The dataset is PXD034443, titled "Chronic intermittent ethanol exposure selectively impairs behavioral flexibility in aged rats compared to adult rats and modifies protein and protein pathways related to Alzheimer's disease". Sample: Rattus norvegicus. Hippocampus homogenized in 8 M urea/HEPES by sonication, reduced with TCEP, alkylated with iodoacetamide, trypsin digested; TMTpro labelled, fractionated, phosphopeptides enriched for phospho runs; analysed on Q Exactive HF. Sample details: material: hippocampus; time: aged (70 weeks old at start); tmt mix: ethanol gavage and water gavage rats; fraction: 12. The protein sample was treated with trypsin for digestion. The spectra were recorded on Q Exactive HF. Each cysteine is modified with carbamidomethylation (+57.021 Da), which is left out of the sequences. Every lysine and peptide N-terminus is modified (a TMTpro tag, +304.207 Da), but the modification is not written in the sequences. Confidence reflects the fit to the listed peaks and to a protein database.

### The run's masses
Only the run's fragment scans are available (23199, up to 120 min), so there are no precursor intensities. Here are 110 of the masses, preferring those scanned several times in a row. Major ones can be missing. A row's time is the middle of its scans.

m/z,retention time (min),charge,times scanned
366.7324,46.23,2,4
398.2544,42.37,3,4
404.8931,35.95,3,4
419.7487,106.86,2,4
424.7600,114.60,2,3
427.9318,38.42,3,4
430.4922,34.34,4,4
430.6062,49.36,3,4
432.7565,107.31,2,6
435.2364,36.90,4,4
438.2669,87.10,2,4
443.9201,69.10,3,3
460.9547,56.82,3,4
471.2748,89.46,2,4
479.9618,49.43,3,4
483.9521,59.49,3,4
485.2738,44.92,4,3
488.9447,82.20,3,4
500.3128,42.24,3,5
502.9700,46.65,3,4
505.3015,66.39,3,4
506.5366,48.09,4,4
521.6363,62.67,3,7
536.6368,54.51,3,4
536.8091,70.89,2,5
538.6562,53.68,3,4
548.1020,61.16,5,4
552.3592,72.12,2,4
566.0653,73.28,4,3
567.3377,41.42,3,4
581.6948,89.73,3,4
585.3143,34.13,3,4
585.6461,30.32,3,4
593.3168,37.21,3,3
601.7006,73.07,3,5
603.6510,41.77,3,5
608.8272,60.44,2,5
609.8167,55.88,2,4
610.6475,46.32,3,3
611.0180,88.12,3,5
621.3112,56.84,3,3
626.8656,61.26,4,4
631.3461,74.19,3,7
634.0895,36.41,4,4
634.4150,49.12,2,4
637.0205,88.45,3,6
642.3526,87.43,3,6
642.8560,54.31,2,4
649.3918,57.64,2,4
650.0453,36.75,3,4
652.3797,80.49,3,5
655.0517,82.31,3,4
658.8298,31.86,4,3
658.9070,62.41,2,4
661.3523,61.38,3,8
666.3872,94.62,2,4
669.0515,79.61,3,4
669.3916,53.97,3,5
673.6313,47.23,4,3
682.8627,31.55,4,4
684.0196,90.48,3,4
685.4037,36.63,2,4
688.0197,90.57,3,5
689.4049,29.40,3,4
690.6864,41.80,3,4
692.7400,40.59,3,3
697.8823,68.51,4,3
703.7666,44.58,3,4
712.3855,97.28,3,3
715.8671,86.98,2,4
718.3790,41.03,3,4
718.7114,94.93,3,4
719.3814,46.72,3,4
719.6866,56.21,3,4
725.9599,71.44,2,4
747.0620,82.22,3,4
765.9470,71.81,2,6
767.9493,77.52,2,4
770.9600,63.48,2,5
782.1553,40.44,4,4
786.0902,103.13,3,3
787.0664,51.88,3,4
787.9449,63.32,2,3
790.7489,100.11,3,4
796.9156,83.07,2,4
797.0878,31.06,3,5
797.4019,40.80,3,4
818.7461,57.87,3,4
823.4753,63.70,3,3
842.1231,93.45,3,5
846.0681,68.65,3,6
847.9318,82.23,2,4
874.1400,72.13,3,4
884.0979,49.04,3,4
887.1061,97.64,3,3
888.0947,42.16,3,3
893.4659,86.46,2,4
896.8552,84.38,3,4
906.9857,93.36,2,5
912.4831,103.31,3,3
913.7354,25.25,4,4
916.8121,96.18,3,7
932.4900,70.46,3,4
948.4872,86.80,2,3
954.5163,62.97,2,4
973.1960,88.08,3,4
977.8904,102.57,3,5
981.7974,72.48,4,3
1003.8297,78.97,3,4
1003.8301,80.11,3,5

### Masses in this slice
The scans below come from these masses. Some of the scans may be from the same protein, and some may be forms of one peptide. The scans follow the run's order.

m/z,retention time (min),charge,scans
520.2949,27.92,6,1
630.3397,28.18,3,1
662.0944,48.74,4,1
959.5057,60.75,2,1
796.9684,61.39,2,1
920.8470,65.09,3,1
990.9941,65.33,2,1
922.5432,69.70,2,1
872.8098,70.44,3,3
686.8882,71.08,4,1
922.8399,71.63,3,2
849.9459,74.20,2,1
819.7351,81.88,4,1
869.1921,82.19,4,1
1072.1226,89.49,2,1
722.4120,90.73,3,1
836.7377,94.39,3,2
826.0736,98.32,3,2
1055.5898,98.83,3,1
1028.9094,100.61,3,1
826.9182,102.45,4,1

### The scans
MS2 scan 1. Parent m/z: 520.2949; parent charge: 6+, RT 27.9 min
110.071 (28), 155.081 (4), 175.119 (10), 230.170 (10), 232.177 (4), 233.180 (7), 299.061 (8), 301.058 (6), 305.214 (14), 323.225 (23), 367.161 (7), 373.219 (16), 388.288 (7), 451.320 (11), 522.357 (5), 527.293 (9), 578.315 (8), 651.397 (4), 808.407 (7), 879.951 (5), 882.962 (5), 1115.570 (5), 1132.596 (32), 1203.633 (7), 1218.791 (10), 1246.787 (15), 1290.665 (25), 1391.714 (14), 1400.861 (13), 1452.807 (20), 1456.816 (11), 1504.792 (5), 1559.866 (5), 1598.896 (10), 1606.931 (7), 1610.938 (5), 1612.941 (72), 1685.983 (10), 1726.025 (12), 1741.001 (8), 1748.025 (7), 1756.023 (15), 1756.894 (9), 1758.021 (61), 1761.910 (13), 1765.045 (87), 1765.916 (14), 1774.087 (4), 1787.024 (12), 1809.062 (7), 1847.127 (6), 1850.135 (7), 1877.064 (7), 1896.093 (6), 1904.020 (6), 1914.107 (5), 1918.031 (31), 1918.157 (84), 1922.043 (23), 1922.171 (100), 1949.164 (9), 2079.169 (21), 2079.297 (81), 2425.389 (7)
Peak labels: y1 = 175.119, y3 = 373.219, y5 = 527.293, y8 = 808.407, y11 = 1132.596, y12 = 1203.633, y13 = 1290.665, y14 = 1391.714, y15 = 1504.792, b6 = 1246.787, b8 = 1400.861, b10 = 1612.941, b11 = 1726.025, b13 = 1914.107, y11-NH3 = 1115.570, b12-H2O = 1809.062, b13-H2O = 1896.093, a6 = 1218.791, internal PGPD = 367.161, immonium H = 110.071, whole tag = 305.214
Leading candidate: RAPGQKPGPDLTSAPGR[Methyl]GSHGPPTR
P(correct): 40%
Lower-ranked matches: anything else, 60%

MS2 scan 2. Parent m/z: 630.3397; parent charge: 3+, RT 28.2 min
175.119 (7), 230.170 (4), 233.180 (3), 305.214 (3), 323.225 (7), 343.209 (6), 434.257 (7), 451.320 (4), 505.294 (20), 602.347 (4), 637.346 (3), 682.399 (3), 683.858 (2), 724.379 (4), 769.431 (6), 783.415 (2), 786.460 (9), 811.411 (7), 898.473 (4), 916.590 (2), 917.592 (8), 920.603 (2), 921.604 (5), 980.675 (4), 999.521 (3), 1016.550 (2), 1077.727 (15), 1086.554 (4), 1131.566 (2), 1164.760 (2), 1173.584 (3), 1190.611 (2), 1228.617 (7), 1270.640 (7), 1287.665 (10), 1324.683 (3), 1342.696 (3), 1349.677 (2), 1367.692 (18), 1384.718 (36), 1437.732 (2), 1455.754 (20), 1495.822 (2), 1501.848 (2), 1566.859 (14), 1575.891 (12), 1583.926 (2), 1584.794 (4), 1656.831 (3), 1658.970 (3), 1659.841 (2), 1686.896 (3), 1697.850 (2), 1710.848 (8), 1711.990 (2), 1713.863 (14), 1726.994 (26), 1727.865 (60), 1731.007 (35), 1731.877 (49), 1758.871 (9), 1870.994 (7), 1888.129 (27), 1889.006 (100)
Peak labels: y1 = 175.119, y3 = 343.209, y7 = 786.460, y9 = 1016.550, y11 = 1190.611, y12 = 1287.665, y13 = 1384.718, y14 = 1455.754, b1 = 434.257, b2 = 505.294, b3 = 602.347, y6-NH3 = 682.399, y7-NH3 = 769.431, y8-NH3 = 898.473, y9-NH3 = 999.521, y10-NH3 = 1086.554, y11-NH3 = 1173.584, y12-NH3 = 1270.640, y13-NH3 = 1367.692, y13-H2O++ = 683.858, y14-H2O = 1437.732, precursor = 1889.006, whole tag = 305.214
Leading candidate: EAPPSSTESSIRPAR
P(correct): 99%

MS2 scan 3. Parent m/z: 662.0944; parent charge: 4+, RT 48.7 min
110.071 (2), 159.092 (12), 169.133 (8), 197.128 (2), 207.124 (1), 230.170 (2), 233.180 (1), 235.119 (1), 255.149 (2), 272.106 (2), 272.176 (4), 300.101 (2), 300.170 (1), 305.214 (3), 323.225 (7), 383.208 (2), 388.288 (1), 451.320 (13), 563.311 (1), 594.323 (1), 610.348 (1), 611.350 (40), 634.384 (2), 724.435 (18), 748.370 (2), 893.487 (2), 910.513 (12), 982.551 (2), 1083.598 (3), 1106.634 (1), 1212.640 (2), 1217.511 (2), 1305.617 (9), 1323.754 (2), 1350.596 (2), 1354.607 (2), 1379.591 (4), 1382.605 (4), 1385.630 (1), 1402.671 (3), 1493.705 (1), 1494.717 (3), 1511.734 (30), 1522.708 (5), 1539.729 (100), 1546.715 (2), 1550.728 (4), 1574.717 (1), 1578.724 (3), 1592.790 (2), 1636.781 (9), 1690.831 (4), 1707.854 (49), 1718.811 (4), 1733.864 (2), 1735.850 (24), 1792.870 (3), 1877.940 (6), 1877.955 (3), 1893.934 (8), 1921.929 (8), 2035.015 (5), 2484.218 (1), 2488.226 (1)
Peak labels: y1 = 451.320, y2 = 611.350, y3 = 724.435, y4 = 910.513, y6 = 1106.634, b9 = 1305.617, b10 = 1402.671, b11 = 1539.729, b12 = 1636.781, b13 = 1735.850, b14 = 1921.929, b15 = 2035.015, y2-NH3 = 594.323, y4-NH3 = 893.487, b11-NH3 = 1522.708, b13-NH3 = 1718.811, a11 = 1511.734, a13 = 1707.854, a14 = 1893.934, internal PV-CO = 169.133, internal PV = 197.128, internal PH-CO = 207.124, internal PH = 235.119, internal WL-CO = 272.176, internal WL = 300.170, internal PVW = 383.208, immonium H = 110.071, immonium W = 159.092, whole tag = 305.214
Leading candidate: CGVETSNN[Ammonia-loss]RPHPVWLCK
P(correct): 35%
Lower-ranked matches: CGVETSN[Ammonia-loss]NRPHPVWLCK, 35%; anything else, 30%

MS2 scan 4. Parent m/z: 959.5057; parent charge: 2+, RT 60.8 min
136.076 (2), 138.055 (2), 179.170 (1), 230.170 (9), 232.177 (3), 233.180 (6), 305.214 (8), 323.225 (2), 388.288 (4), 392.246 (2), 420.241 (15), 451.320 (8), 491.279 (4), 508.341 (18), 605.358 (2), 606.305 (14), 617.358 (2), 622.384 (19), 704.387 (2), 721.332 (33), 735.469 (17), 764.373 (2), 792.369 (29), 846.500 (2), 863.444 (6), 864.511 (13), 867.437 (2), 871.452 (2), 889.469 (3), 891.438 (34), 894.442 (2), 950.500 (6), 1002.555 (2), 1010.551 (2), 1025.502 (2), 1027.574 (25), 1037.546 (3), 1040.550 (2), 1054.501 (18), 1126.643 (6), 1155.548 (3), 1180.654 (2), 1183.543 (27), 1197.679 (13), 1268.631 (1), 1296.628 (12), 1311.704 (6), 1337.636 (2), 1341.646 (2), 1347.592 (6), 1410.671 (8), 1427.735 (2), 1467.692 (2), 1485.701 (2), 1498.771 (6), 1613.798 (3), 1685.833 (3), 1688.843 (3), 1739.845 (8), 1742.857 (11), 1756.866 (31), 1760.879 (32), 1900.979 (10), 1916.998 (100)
Peak labels: y1 = 451.320, y2 = 508.341, y3 = 622.384, y4 = 735.469, y5 = 864.511, y6 = 1027.574, y7 = 1126.643, y8 = 1197.679, y10 = 1427.735, y11 = 1498.771, b1 = 420.241, b2 = 491.279, b3 = 606.305, b4 = 721.332, b5 = 792.369, b6 = 891.438, b7 = 1054.501, b8 = 1183.543, b9 = 1296.628, b10 = 1410.671, b11 = 1467.692, y3-NH3 = 605.358, y5-H2O = 846.500, y6-NH3 = 1010.551, y8-NH3 = 1180.654, a1 = 392.246, a5 = 764.373, a6 = 863.444, a8 = 1155.548, a9 = 1268.631, precursor-H2O++ = 950.500, immonium Y = 136.076, whole tag = 305.214
Leading candidate: DADDAVYELNGK
P(correct): 99%

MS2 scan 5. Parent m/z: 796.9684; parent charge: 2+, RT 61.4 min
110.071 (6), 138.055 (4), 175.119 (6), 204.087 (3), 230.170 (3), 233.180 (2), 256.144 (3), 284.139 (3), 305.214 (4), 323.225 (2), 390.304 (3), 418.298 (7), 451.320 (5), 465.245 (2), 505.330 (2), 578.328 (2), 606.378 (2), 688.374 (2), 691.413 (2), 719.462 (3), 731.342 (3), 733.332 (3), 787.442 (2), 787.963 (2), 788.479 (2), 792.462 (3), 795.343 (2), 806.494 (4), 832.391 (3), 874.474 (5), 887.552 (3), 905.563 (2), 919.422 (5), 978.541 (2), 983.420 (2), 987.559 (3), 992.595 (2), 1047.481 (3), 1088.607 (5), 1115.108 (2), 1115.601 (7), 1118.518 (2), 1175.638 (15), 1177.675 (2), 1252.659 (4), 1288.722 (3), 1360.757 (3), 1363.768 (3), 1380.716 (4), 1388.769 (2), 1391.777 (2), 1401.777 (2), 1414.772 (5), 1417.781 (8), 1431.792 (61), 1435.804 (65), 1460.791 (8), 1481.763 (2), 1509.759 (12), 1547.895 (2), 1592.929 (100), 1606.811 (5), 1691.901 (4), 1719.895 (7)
Peak labels: y1 = 175.119, y6 = 688.374, y7 = 787.442, y8 = 874.474, y9 = 987.559, y10 = 1088.607, y11 = 1175.638, b1 = 418.298, b2 = 505.330, b3 = 606.378, b4 = 719.462, b5 = 806.494, b6 = 905.563, b7 = 992.595, b9 = 1177.675, b5-H2O = 788.479, b6-H2O = 887.552, a1 = 390.304, precursor-H2O++ = 787.963, precursor = 1592.929, whole tag = 305.214
Leading candidate: LSTLSVSGQQLR
P(correct): 99%

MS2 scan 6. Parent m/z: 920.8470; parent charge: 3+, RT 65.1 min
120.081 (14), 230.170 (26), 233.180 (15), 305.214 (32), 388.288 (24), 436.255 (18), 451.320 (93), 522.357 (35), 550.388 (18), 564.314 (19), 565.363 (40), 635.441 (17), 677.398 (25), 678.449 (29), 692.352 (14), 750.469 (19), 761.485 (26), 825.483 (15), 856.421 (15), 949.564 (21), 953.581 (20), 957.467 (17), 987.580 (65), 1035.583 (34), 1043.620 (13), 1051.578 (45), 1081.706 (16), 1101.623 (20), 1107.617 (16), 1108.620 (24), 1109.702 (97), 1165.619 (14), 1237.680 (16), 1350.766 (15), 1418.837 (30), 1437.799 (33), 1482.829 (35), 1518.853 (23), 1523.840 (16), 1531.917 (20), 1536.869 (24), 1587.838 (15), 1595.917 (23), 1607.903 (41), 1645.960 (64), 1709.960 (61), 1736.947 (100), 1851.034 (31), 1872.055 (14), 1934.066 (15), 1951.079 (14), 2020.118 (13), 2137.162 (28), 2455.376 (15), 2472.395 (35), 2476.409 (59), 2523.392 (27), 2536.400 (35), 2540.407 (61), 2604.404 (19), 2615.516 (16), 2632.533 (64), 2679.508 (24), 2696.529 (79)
Peak labels: y1 = 451.320, y2 = 565.363, y3 = 678.449, y4 = 825.483, y6 = 1051.578, y7 = 1165.619, b1 = 436.255, b2 = 564.314, b3 = 677.398, b4 = 1109.702, b7 = 1482.829, b8 = 1595.917, b9 = 1709.960, y4-CH4SO = 761.485, y6-CH4SO = 987.580, y7-CH4SO = 1101.623, y11-CH4SO = 1587.838, b7-CH4SO = 1418.837, b8-CH4SO = 1531.917, b9-CH4SO = 1645.960, b11-CH4SO = 1872.055, a4 = 1081.706, whole tag = 305.214
Leading candidate: MQLKPM[Oxidation]EINPEM[Oxidation]LNK
P(correct): 99%

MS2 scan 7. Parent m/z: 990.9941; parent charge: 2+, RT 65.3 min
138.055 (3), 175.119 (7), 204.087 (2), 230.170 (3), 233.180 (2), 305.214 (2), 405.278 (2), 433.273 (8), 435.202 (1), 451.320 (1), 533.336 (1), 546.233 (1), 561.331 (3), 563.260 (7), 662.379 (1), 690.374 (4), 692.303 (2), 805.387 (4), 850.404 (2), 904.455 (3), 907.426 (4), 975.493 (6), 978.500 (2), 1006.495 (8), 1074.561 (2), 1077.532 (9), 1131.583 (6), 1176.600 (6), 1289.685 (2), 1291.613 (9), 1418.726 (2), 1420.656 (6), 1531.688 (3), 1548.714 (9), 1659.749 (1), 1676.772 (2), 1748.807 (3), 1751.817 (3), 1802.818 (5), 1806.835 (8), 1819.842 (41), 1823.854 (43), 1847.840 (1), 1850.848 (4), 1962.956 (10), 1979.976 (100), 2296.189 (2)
Peak labels: y1 = 175.119, y3 = 435.202, y4 = 563.260, y5 = 692.303, y6 = 805.387, y7 = 904.455, y8 = 975.493, y9 = 1074.561, y10 = 1131.583, y11 = 1291.613, y12 = 1420.656, y13 = 1548.714, b1 = 433.273, b2 = 561.331, b3 = 690.374, b4 = 850.404, b5 = 907.426, b6 = 1006.495, b7 = 1077.532, b8 = 1176.600, b9 = 1289.685, b10 = 1418.726, y4-NH3 = 546.233, y13-NH3 = 1531.688, a1 = 405.278, a2 = 533.336, a3 = 662.379, a6 = 978.500, whole tag = 305.214
Leading candidate: QQECGVAVLEQMER
P(correct): 99%

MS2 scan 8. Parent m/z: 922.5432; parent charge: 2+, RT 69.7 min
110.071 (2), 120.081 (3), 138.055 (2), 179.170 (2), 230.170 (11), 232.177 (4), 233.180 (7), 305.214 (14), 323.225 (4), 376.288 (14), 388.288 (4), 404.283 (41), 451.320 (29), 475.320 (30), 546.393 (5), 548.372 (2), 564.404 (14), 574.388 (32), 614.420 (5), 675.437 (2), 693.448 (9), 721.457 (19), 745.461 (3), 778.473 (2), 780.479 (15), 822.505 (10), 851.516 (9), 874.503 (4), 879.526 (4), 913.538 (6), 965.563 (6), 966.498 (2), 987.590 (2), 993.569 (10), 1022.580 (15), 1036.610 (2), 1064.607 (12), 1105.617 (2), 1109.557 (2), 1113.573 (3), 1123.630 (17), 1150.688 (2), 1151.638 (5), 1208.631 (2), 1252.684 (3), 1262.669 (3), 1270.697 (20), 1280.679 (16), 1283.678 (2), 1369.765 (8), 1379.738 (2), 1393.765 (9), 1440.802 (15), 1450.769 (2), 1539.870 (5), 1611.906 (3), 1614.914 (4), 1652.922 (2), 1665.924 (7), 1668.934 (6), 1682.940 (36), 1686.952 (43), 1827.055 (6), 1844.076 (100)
Peak labels: y1 = 451.320, y2 = 564.404, y3 = 693.448, y4 = 780.479, y5 = 851.516, y6 = 965.563, y7 = 1022.580, y8 = 1123.630, y9 = 1270.697, y10 = 1369.765, y11 = 1440.802, b1 = 404.283, b2 = 475.320, b3 = 574.388, b4 = 721.457, b5 = 822.505, b6 = 879.526, b7 = 993.569, b8 = 1064.607, b9 = 1151.638, b10 = 1280.679, b11 = 1393.765, y3-H2O = 675.437, y8-H2O = 1105.617, y9-H2O = 1252.684, b10-H2O = 1262.669, a1 = 376.288, a3 = 546.393, a8 = 1036.610, precursor-H2O++ = 913.538, precursor = 1844.076, immonium F = 120.081, whole tag = 305.214
Leading candidate: VAVFTGNASEIK
P(correct): 99%

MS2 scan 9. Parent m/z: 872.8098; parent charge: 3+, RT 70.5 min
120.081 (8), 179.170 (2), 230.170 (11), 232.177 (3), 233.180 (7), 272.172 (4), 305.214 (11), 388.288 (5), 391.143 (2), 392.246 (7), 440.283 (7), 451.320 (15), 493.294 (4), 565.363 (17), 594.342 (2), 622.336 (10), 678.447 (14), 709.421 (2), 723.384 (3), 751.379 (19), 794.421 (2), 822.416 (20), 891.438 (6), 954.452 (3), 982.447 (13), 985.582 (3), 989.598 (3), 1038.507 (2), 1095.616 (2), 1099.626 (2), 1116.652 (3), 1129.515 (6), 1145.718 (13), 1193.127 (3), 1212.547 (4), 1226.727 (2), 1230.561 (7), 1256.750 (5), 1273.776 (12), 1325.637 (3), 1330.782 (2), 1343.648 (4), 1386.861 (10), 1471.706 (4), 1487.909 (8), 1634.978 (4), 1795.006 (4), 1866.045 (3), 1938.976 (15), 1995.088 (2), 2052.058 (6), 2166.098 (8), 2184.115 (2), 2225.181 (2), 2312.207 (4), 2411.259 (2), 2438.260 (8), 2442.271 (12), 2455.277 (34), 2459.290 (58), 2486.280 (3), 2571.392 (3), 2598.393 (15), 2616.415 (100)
Peak labels: no assignments
Leading candidate: unidentified

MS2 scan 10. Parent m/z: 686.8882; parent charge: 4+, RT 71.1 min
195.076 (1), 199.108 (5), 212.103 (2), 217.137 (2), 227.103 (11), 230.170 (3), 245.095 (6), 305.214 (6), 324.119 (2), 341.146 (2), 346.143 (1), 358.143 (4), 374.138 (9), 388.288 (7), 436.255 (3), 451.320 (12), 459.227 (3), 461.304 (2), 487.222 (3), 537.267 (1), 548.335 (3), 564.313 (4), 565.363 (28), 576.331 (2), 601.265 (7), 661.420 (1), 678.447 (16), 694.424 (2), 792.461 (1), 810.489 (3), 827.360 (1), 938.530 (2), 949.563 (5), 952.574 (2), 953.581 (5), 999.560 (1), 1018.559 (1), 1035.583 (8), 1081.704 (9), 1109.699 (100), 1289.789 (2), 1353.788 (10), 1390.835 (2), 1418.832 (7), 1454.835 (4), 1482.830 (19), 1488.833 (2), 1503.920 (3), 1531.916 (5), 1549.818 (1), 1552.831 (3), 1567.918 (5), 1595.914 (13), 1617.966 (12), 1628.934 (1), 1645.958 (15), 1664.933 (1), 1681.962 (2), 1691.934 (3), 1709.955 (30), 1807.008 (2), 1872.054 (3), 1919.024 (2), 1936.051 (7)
Compared with scan 6, the neutral mass is about 16.00 Da lighter. The peaks in common include scan 6's b2, b4, b7, b8, b9, y1, y2 and y3. Shifted by that mass: scan 6's y6 to 1035.583.
Peak labels: y1 = 451.320, y2 = 565.363, y3 = 678.447, y5 = 938.530, y6 = 1035.583, b1 = 436.255, b2 = 564.313, b4 = 1109.699, b6 = 1353.788, b7 = 1482.830, b8 = 1595.914, b9 = 1709.955, b10 = 1807.008, b11 = 1936.051, y2-NH3 = 548.335, y3-NH3 = 661.420, y4-NH3 = 792.461, y6-NH3 = 1018.559, b6-CH4SO = 1289.789, b7-CH4SO = 1418.832, b8-CH4SO = 1531.916, b9-CH4SO = 1645.958, b9-H2O = 1691.934, b11-CH4SO = 1872.054, b11-NH3 = 1919.024, a4 = 1081.704, a7 = 1454.835, a8 = 1567.918, a9 = 1681.962, internal PE-CO = 199.108, internal NP = 212.103, internal PE = 227.103, internal PM[Oxidation] = 245.095, internal NPE = 341.146, internal PEM = 358.143, internal PM[Oxidation]E = 374.138, internal PM[Oxidation]EI = 487.222, internal PM[Oxidation]EIN = 601.265, whole tag = 305.214
Leading candidate: MQLKPM[Oxidation]EINPEMLNK
P(correct): 99%

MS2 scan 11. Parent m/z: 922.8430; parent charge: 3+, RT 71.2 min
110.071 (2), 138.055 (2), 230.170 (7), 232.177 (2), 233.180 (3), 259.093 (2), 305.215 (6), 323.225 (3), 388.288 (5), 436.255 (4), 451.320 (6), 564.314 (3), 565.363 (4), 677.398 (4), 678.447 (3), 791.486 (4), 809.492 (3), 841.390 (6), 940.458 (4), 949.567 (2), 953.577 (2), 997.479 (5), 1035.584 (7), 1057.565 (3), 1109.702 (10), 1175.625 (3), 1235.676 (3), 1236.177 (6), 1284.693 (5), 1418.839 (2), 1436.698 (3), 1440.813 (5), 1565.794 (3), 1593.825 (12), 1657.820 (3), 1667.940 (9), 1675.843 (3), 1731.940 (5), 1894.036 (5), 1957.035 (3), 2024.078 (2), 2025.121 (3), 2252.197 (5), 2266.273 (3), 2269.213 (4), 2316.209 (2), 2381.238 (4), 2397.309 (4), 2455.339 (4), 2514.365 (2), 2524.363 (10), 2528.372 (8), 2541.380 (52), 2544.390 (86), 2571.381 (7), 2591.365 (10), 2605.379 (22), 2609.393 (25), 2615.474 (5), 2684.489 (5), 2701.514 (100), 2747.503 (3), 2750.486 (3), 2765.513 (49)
Peak labels: y1 = 451.320, y2 = 565.363, y3 = 678.447, y4 = 809.492, y6 = 1035.584, y11 = 1657.820, b1 = 436.255, b2 = 564.314, b3 = 677.398, b4 = 1109.702, b9 = 1731.940, b14 = 2316.209, y11-CH4SO = 1593.825, b7-CH4SO = 1440.813, b9-CH4SO = 1667.940, b11-CH4SO = 1894.036, b14-CH4SO = 2252.197, whole tag = 305.215
Leading candidate: MQLKPM[Oxidation]EINPEMLNK and a sodium ion in place of a proton (+21.982 Da), position not fixed by the fragments
P(correct): 40%
Lower-ranked matches: anything else, 60%

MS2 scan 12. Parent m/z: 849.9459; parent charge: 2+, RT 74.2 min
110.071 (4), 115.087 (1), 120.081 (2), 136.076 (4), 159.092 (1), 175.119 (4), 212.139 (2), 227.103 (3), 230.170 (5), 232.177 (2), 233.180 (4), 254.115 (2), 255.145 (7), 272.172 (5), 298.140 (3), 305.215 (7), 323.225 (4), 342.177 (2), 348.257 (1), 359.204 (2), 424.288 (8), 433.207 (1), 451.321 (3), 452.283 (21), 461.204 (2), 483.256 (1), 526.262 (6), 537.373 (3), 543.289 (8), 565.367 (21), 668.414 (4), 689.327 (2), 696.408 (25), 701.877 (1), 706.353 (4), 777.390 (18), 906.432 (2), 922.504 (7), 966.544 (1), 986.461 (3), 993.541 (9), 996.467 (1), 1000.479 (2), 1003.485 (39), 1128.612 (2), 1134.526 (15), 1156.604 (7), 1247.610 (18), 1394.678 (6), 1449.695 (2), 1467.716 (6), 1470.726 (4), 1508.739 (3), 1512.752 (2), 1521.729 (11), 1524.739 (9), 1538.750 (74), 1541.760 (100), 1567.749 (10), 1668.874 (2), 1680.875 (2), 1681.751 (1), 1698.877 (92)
Peak labels: y1 = 175.119, y2 = 272.172, y3 = 359.204, y5 = 543.289, y6 = 706.353, y7 = 777.390, y8 = 906.432, y9 = 1003.485, y10 = 1134.526, y11 = 1247.610, b1 = 452.283, b2 = 565.367, b3 = 696.408, b5 = 922.504, b6 = 993.541, b7 = 1156.604, y2-NH3 = 255.145, y3-NH3 = 342.177, y5-NH3 = 526.262, y6-NH3 = 689.327, y9-NH3 = 986.461, a1 = 424.288, a2 = 537.373, a3 = 668.414, a7 = 1128.612, precursor = 1698.877, internal PEA = 298.140, internal PEAY = 461.204, immonium F = 120.081, immonium Y = 136.076, whole tag = 305.215
Leading candidate: FLMPEAYPSSPR
P(correct): 99%

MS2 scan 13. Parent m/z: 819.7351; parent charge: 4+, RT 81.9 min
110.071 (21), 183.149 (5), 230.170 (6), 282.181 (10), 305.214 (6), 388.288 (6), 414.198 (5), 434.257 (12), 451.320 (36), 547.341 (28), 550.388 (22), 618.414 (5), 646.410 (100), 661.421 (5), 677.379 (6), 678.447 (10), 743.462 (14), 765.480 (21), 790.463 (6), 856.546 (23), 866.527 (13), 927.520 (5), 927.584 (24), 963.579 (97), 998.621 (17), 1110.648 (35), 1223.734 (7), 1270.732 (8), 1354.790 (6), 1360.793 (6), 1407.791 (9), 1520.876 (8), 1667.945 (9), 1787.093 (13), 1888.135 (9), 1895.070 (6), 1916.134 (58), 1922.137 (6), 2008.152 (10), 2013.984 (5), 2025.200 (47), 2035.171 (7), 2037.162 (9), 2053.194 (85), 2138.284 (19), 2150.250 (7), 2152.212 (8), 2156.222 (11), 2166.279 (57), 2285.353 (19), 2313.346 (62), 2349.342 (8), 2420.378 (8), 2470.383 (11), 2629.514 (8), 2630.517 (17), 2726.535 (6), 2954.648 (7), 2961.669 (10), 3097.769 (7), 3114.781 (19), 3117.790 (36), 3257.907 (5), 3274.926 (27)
Peak labels: y1 = 451.320, y2 = 550.388, y3 = 678.447, y4 = 765.480, y5 = 866.527, y6 = 963.579, y7 = 1110.648, y8 = 1223.734, y9 = 1360.793, y11 = 1922.137, y12 = 2037.162, y13 = 2150.250, y15 = 2349.342, y16 = 2420.378, y18 = 2630.517, b1 = 434.257, b2 = 547.341, b3 = 646.410, b4 = 743.462, b5 = 856.546, b6 = 927.584, b7 = 998.621, b10 = 1354.790, b11 = 1787.093, b12 = 1916.134, b13 = 2053.194, b14 = 2166.279, b15 = 2313.346, b19 = 2726.535, y3-NH3 = 661.421, b13-H2O = 2035.171, a3 = 618.414, a12 = 1888.135, a13 = 2025.200, a14 = 2138.284, a15 = 2285.353, internal PIA = 282.181, internal PTSQ = 414.198, internal DKE = 677.379, internal LDKE = 790.463, immonium H = 110.071, whole tag = 305.214
Leading candidate: ELVPIAAQLDKEHLFPTSQVK
P(correct): 99%

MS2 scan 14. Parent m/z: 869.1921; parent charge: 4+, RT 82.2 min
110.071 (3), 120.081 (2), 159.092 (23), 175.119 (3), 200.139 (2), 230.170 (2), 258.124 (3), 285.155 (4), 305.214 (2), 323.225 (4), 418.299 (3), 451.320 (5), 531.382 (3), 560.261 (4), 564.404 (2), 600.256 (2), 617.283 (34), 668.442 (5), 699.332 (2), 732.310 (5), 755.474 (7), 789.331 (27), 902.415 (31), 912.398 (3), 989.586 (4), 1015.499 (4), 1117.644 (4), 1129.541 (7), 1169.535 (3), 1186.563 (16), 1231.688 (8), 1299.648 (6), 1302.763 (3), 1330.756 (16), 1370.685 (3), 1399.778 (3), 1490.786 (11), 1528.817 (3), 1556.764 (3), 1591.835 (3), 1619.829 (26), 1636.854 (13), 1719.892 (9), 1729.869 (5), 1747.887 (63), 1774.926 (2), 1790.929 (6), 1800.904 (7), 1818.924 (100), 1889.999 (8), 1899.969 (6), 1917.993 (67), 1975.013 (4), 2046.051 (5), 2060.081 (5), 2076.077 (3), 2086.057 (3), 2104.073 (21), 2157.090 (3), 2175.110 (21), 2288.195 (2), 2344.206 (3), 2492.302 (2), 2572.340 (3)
Peak labels: y1 = 175.119, y4 = 560.261, y5 = 617.283, y6 = 732.310, y7 = 789.331, y8 = 902.415, y9 = 1015.499, y10 = 1129.541, y11 = 1186.563, y12 = 1299.648, y13 = 1370.685, y14 = 1556.764, b1 = 418.299, b2 = 531.382, b3 = 668.442, b4 = 755.474, b6 = 989.586, b7 = 1117.644, b8 = 1231.688, b9 = 1330.756, b10 = 1490.786, b11 = 1619.829, b12 = 1747.887, b13 = 1818.924, b14 = 1917.993, b15 = 2104.073, b16 = 2175.110, b17 = 2288.195, b20 = 2572.340, y5-NH3 = 600.256, y11-NH3 = 1169.535, b12-H2O = 1729.869, b13-H2O = 1800.904, b14-H2O = 1899.969, b15-H2O = 2086.057, b16-H2O = 2157.090, a9 = 1302.763, a11 = 1591.835, a12 = 1719.892, a13 = 1790.929, a14 = 1889.999, a15 = 2076.077, internal WA = 258.124, internal LGN = 285.155, immonium H = 110.071, immonium W = 159.092, whole tag = 305.214
Leading candidate: LLHSPHQNVCEQAVWALGNIIGDGPQCR
P(correct): 99%

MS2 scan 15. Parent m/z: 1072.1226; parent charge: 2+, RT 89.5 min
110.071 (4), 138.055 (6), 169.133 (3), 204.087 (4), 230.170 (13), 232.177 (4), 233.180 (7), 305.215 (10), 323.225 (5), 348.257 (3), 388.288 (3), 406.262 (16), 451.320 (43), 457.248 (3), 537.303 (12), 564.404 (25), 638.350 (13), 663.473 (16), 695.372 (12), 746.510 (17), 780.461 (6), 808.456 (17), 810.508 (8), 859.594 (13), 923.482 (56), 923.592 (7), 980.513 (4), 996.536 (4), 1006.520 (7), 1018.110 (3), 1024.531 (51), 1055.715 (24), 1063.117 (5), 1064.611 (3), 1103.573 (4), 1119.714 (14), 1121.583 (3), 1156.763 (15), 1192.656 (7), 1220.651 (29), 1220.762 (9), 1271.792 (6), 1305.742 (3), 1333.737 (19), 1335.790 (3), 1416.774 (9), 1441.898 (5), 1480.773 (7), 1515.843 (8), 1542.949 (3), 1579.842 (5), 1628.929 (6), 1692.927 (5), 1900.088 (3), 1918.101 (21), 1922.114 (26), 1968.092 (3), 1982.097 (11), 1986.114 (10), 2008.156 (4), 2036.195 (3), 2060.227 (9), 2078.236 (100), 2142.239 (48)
Peak labels: y1 = 451.320, y2 = 564.404, y3 = 663.473, y4 = 810.508, y5 = 923.592, y7 = 1119.714, y8 = 1220.762, y9 = 1335.790, b1 = 406.262, b2 = 537.303, b3 = 638.350, b4 = 695.372, b5 = 808.456, b6 = 923.482, b7 = 1024.531, b8 = 1121.583, b9 = 1220.651, b10 = 1333.737, b11 = 1480.773, b12 = 1579.842, b13 = 1692.927, y4-CH4SO = 746.510, y5-CH4SO = 859.594, y7-CH4SO = 1055.715, y8-CH4SO = 1156.763, y9-CH4SO = 1271.792, y11-CH4SO = 1441.898, y12-CH4SO = 1542.949, b7-H2O = 1006.520, b8-H2O = 1103.573, b11-CH4SO = 1416.774, b12-CH4SO = 1515.843, b13-CH4SO = 1628.929, a5 = 780.461, a7 = 996.536, a9 = 1192.656, a10 = 1305.742, precursor-H2O++ = 1063.117, internal PVLM[Oxidation] = 457.248, whole tag = 305.215
Leading candidate: TMTGLDTPVLM[Oxidation]VIK
P(correct): 99%

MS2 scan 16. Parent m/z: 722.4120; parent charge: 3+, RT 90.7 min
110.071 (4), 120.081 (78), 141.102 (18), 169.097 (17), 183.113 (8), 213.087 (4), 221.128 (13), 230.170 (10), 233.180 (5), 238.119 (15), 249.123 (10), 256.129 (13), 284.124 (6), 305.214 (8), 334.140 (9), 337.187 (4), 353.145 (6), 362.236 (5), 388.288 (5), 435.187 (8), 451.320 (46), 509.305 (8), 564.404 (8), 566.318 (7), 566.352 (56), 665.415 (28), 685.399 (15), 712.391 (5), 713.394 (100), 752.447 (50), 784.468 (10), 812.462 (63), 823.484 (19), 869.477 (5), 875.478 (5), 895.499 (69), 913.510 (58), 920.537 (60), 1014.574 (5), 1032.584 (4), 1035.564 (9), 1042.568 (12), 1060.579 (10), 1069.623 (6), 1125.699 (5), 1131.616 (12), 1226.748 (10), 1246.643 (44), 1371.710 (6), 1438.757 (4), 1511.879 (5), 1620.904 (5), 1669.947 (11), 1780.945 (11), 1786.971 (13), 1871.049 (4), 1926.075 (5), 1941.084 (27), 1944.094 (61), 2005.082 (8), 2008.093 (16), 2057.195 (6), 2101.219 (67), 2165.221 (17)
Peak labels: no assignments
Leading candidate: unknown

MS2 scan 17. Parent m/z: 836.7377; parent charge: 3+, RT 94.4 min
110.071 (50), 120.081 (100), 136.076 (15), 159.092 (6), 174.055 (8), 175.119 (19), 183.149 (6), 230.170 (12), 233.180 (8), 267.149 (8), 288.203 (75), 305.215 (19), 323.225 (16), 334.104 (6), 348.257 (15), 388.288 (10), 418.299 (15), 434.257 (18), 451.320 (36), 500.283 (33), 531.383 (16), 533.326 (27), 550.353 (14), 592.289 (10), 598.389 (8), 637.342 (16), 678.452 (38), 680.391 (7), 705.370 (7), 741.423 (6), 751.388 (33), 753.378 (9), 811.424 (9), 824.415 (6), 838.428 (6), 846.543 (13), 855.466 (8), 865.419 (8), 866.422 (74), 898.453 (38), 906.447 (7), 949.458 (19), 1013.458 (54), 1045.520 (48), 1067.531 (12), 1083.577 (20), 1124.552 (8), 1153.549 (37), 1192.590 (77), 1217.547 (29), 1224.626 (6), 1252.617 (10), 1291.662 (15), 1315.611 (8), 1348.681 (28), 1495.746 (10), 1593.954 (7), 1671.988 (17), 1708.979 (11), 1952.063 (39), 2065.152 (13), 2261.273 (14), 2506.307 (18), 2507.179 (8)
Peak labels: y1 = 175.119, y2 = 288.203, y4 = 500.283, y5 = 637.342, y7 = 898.453, y8 = 1045.520, y9 = 1192.590, y10 = 1291.662, y11 = 1348.681, y12 = 1495.746, b1 = 434.257, b2 = 533.326, b3 = 751.388, b4 = 866.422, b5 = 1013.458, b7 = 1217.547, b5-CH4SO = 949.458, b7-CH4SO = 1153.549, b8-CH4SO = 1252.617, a4 = 838.428, internal W[Dioxidation]D = 334.104, immonium H = 110.071, immonium F = 120.081, immonium W = 159.092, whole tag = 305.215
Leading candidate: EVW[Dioxidation]DM[Oxidation]FGVFFFNHPDLR
P(correct): 90%

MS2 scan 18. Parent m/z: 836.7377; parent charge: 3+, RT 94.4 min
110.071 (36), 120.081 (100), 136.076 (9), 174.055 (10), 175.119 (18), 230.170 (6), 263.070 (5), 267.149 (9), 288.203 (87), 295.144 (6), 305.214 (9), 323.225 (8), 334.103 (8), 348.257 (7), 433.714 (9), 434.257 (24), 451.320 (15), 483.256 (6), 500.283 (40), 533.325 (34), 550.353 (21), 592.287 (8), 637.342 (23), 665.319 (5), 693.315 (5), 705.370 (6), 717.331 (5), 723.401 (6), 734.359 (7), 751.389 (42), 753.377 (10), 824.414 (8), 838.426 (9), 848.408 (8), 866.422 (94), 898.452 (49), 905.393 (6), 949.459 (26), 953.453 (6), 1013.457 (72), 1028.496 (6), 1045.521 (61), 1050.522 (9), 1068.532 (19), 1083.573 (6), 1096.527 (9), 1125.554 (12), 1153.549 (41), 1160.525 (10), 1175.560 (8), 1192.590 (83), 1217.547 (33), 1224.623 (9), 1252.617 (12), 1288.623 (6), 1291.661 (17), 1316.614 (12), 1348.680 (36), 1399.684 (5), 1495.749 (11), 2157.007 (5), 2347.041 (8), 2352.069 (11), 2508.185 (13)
Same precursor as scan 17 and at about the same time. The peaks in common include that scan's y4, y5, y7, y8, y9, y10, y11 and y12.
Peak labels: y1 = 175.119, y2 = 288.203, y4 = 500.283, y5 = 637.342, y7 = 898.452, y8 = 1045.521, y9 = 1192.590, y10 = 1291.661, y11 = 1348.680, y12 = 1495.749, b1 = 434.257, b2 = 533.325, b3 = 751.389, b4 = 866.422, b5 = 1013.457, b6 = 1160.525, b7 = 1217.547, b8 = 1316.614, y4-NH3 = 483.256, y6-NH3 = 734.359, y8-NH3 = 1028.496, y9-NH3 = 1175.560, b4-H2O = 848.408, b5-CH4SO = 949.459, b6-CH4SO = 1096.527, b7-CH4SO = 1153.549, b8-CH4SO = 1252.617, b9-CH4SO = 1399.684, b15-CH4SO = 2157.007, a3 = 723.401, a4 = 838.426, a8 = 1288.623, precursor = 2508.185, internal DM[Oxidation] = 263.070, internal FF-CO = 267.149, internal FF = 295.144, internal W[Dioxidation]D = 334.103, immonium H = 110.071, immonium F = 120.081, whole tag = 305.214
Leading candidate: EVW[Dioxidation]DM[Oxidation]FGVFFFNHPDLR
P(correct): 90%

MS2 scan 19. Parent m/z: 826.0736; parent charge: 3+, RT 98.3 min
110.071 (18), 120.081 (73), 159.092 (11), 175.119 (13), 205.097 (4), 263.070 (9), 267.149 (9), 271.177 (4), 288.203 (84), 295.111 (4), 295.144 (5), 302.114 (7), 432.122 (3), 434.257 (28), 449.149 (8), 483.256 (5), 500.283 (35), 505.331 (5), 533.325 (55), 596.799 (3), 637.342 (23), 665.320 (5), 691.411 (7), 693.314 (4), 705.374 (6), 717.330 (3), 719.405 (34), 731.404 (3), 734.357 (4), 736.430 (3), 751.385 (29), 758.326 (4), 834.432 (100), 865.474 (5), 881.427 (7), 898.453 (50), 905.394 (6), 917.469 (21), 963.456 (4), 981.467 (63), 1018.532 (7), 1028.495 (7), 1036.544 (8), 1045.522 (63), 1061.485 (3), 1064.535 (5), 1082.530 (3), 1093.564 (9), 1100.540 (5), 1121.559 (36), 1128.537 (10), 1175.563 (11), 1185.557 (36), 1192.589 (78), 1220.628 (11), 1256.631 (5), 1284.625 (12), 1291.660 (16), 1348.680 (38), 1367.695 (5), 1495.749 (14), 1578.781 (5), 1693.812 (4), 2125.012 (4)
Compared with scan 17, the neutral mass is about 31.99 Da lighter. Shared peaks include scan 17's y4, y5, y7, y8, y9, y10, y11 and y12. Shifted by that mass: that scan's b3 to 719.405, b4 to 834.432, b5 to 981.467, b7 to 1185.557.
Peak labels: y1 = 175.119, y2 = 288.203, y4 = 500.283, y5 = 637.342, y6 = 751.385, y7 = 898.453, y8 = 1045.522, y9 = 1192.589, y9++ = 596.799, y10 = 1291.660, y11 = 1348.680, y12 = 1495.749, b1 = 434.257, b2 = 533.325, b3 = 719.405, b4 = 834.432, b5 = 981.467, b6 = 1128.537, b7 = 1185.557, b8 = 1284.625, y2-NH3 = 271.177, y4-NH3 = 483.256, y6-NH3 = 734.357, y7-NH3 = 881.427, y8-NH3 = 1028.495, y9-NH3 = 1175.563, y13-CH4SO = 1578.781, y14-CH4SO = 1693.812, b5-CH4SO = 917.469, b5-H2O = 963.456, b6-CH4SO = 1064.535, b7-CH4SO = 1121.559, b8-CH4SO = 1220.628, b9-CH4SO = 1367.695, b15-CH4SO = 2125.012, a2 = 505.331, a3 = 691.411, a6 = 1100.540, a8 = 1256.631, internal FG = 205.097, internal DM[Oxidation] = 263.070, internal FF-CO = 267.149, internal M[Oxidation]F = 295.111, internal FF = 295.144, internal WD = 302.114, internal WDM[Oxidation] = 449.149, immonium H = 110.071, immonium F = 120.081, immonium W = 159.092
Leading candidate: EVWDM[Oxidation]FGVFFFNHPDLR
P(correct): 99%

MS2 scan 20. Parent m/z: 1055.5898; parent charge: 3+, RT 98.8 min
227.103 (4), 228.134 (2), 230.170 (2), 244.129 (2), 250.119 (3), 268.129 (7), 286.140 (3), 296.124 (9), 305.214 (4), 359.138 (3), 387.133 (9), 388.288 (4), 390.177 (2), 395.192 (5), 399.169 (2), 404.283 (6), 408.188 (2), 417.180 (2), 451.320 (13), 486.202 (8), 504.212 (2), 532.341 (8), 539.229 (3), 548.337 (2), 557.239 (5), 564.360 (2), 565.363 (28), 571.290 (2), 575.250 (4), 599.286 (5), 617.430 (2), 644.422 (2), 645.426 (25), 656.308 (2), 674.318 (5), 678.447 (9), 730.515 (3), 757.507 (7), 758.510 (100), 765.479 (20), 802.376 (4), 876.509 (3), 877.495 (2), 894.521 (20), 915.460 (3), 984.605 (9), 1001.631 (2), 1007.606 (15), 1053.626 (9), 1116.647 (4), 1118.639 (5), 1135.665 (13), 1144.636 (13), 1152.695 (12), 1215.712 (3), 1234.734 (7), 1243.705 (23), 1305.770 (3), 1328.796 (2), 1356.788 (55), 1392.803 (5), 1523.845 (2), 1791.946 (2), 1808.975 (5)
Peak labels: y1 = 451.320, y2 = 565.363, y3 = 678.447, y4 = 765.479, y5 = 894.521, y6 = 1007.606, y7 = 1135.665, y8 = 1234.734, y9 = 1305.770, y10 = 1392.803, y11 = 1523.845, y14 = 1808.975, b1 = 404.283, b2 = 532.341, b3 = 645.426, b4 = 758.510, b6 = 984.605, b7 = 1144.636, b8 = 1243.705, b9 = 1356.788, y2-NH3 = 548.337, y5-H2O = 876.509, y5-NH3 = 877.495, y7-NH3 = 1118.639, y14-NH3 = 1791.946, a3 = 617.430, a4 = 730.515, a7 = 1116.647, a8 = 1215.712, a9 = 1328.796, internal PE = 227.103, internal VQ = 228.134, internal PST-H2O = 268.129, internal PST = 286.140, internal PEC = 387.133, internal PSTM = 417.180, internal PECV = 486.202, internal PSTMS = 504.212, internal PSTMSA = 575.250, internal PECVL = 599.286, whole tag = 305.214
Leading candidate: VQILPECVLPSTMSAVQLESLNK
P(correct): 99%

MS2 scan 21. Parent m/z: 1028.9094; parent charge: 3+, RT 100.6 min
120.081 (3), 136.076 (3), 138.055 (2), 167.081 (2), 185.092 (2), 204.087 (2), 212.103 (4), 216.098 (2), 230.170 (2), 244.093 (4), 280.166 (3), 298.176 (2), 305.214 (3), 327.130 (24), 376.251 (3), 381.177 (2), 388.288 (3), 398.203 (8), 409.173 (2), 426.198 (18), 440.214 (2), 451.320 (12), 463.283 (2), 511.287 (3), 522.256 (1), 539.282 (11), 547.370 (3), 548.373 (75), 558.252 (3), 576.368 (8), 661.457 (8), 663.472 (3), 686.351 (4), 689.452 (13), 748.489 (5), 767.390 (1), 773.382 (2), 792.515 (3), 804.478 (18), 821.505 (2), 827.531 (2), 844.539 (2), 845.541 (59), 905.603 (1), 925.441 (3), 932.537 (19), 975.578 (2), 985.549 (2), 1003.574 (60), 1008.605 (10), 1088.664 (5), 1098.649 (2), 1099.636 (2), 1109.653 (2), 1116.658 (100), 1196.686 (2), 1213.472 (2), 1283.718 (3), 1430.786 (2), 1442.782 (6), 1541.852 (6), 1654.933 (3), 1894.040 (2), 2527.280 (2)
Peak labels: y1 = 451.320, y2 = 548.373, y3 = 661.457, y4 = 748.489, y5 = 845.541, y6 = 1008.605, y7 = 1109.653, y8 = 1196.686, y9 = 1283.718, y10 = 1430.786, b1 = 376.251, b2 = 463.283, b3 = 576.368, b4 = 689.452, b5 = 804.478, b6 = 932.537, b7 = 1003.574, b8 = 1116.658, b11 = 1442.782, b12 = 1541.852, b13 = 1654.933, y5-H2O = 827.531, b8-H2O = 1098.649, b8-NH3 = 1099.636, a7 = 975.578, a8 = 1088.664, internal PS-H2O = 167.081, internal PS = 185.092, internal PN = 212.103, internal DQ-CO = 216.098, internal DQ = 244.093, internal PSL-H2O = 280.166, internal PSL = 298.176, internal PND = 327.130, internal PNDV = 426.198, internal LPND = 440.214, internal PNDVL = 539.282, internal PNDVLF = 686.351, immonium F = 120.081, immonium Y = 136.076, whole tag = 305.214
Leading candidate: ASLLDQALPNDVLFSSTYPSLPK
P(correct): 99%

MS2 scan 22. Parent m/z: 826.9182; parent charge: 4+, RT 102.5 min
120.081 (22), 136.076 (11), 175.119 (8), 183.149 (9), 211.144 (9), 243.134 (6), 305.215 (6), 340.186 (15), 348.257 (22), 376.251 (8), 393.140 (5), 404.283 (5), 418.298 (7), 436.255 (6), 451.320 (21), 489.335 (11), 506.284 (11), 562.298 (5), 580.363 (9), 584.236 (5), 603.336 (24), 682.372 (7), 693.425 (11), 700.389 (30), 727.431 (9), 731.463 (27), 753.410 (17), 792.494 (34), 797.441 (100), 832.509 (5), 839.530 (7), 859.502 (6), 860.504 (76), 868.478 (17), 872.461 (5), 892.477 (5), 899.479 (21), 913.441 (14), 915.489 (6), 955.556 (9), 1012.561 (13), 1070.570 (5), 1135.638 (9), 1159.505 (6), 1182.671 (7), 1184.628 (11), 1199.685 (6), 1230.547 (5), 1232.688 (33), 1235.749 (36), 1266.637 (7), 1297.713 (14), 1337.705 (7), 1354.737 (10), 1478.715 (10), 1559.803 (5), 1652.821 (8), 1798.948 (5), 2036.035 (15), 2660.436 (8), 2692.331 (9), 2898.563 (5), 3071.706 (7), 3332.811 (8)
Peak labels: no assignments
Leading candidate: no peptide assigned
Seems to contain ions of: ALFGVYDNIGILGDFEK (3+, m/z 827.13): y1 = 451.320, b2 = 489.335, y2 = 580.363, b4 = 693.425, y3 = 727.431, b5 = 792.494, y5 = 899.479, b6 = 955.556, y6 = 1012.561, y8 = 1182.671, b8 = 1184.628, b9 = 1297.713, b10 = 1354.737

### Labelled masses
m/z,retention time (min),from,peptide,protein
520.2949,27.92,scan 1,RAPGQKPGPDLTSAPGR[Methyl]GSHGPPTR (only a guess),"Rph3a, if the peptide is right"
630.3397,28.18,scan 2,EAPPSSTESSIRPAR,Oxr1
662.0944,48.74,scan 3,CGVETSNN[Ammonia-loss]RPHPVWLCK (only a guess),"Rph3a, if the peptide is right"
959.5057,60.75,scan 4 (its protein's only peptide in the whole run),DADDAVYELNGK,Srsf4 (rests on one peptide)
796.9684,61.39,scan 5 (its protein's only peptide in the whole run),LSTLSVSGQQLR,Paqr8 (rests on one peptide)
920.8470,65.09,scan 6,MQLKPM[Oxidation]EINPEM[Oxidation]LNK,Uchl1
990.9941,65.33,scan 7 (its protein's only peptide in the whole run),QQECGVAVLEQMER,Ecsit (rests on one peptide)
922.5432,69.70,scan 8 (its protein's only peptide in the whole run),VAVFTGNASEIK,Mrpl1 (rests on one peptide)
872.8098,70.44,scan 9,unknown,-
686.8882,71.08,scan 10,MQLKPM[Oxidation]EINPEMLNK,Uchl1
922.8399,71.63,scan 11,MQLKPM[Oxidation]EINPEMLNK + a sodium ion in place of a proton (+21.982 Da) (site open) (only a guess),"Uchl1, if the peptide is right"
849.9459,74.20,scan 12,FLMPEAYPSSPR,Sipa1l1
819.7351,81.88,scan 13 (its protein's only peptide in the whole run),ELVPIAAQLDKEHLFPTSQVK,Acads (rests on one peptide)
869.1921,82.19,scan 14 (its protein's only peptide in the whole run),LLHSPHQNVCEQAVWALGNIIGDGPQCR,Kpna4 (rests on one peptide)
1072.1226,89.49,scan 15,TMTGLDTPVLM[Oxidation]VIK,Oxr1
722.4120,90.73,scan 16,unknown,-
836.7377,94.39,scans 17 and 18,EVW[Dioxidation]DM[Oxidation]FGVFFFNHPDLR,Ndufs3
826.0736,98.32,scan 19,EVWDM[Oxidation]FGVFFFNHPDLR,Ndufs3
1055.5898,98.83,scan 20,VQILPECVLPSTMSAVQLESLNK,Crbn
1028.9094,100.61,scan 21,ASLLDQALPNDVLFSSTYPSLPK,Sipa1l1
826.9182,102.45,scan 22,unknown,-

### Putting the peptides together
- Scans 2 and 15: 2 peptides of Oxidation resistance protein 1 (Oxr1, Q4V8B0). These scans cover residues 177-191 and 720-733 of its 839 residues.
- Scans 12 and 21: 2 peptides of Signal-induced proliferation-associated 1 like 1 (Sipa1l1, F1LS65). These scans cover residues 153-164 and 1604-1626 of its 1806 residues.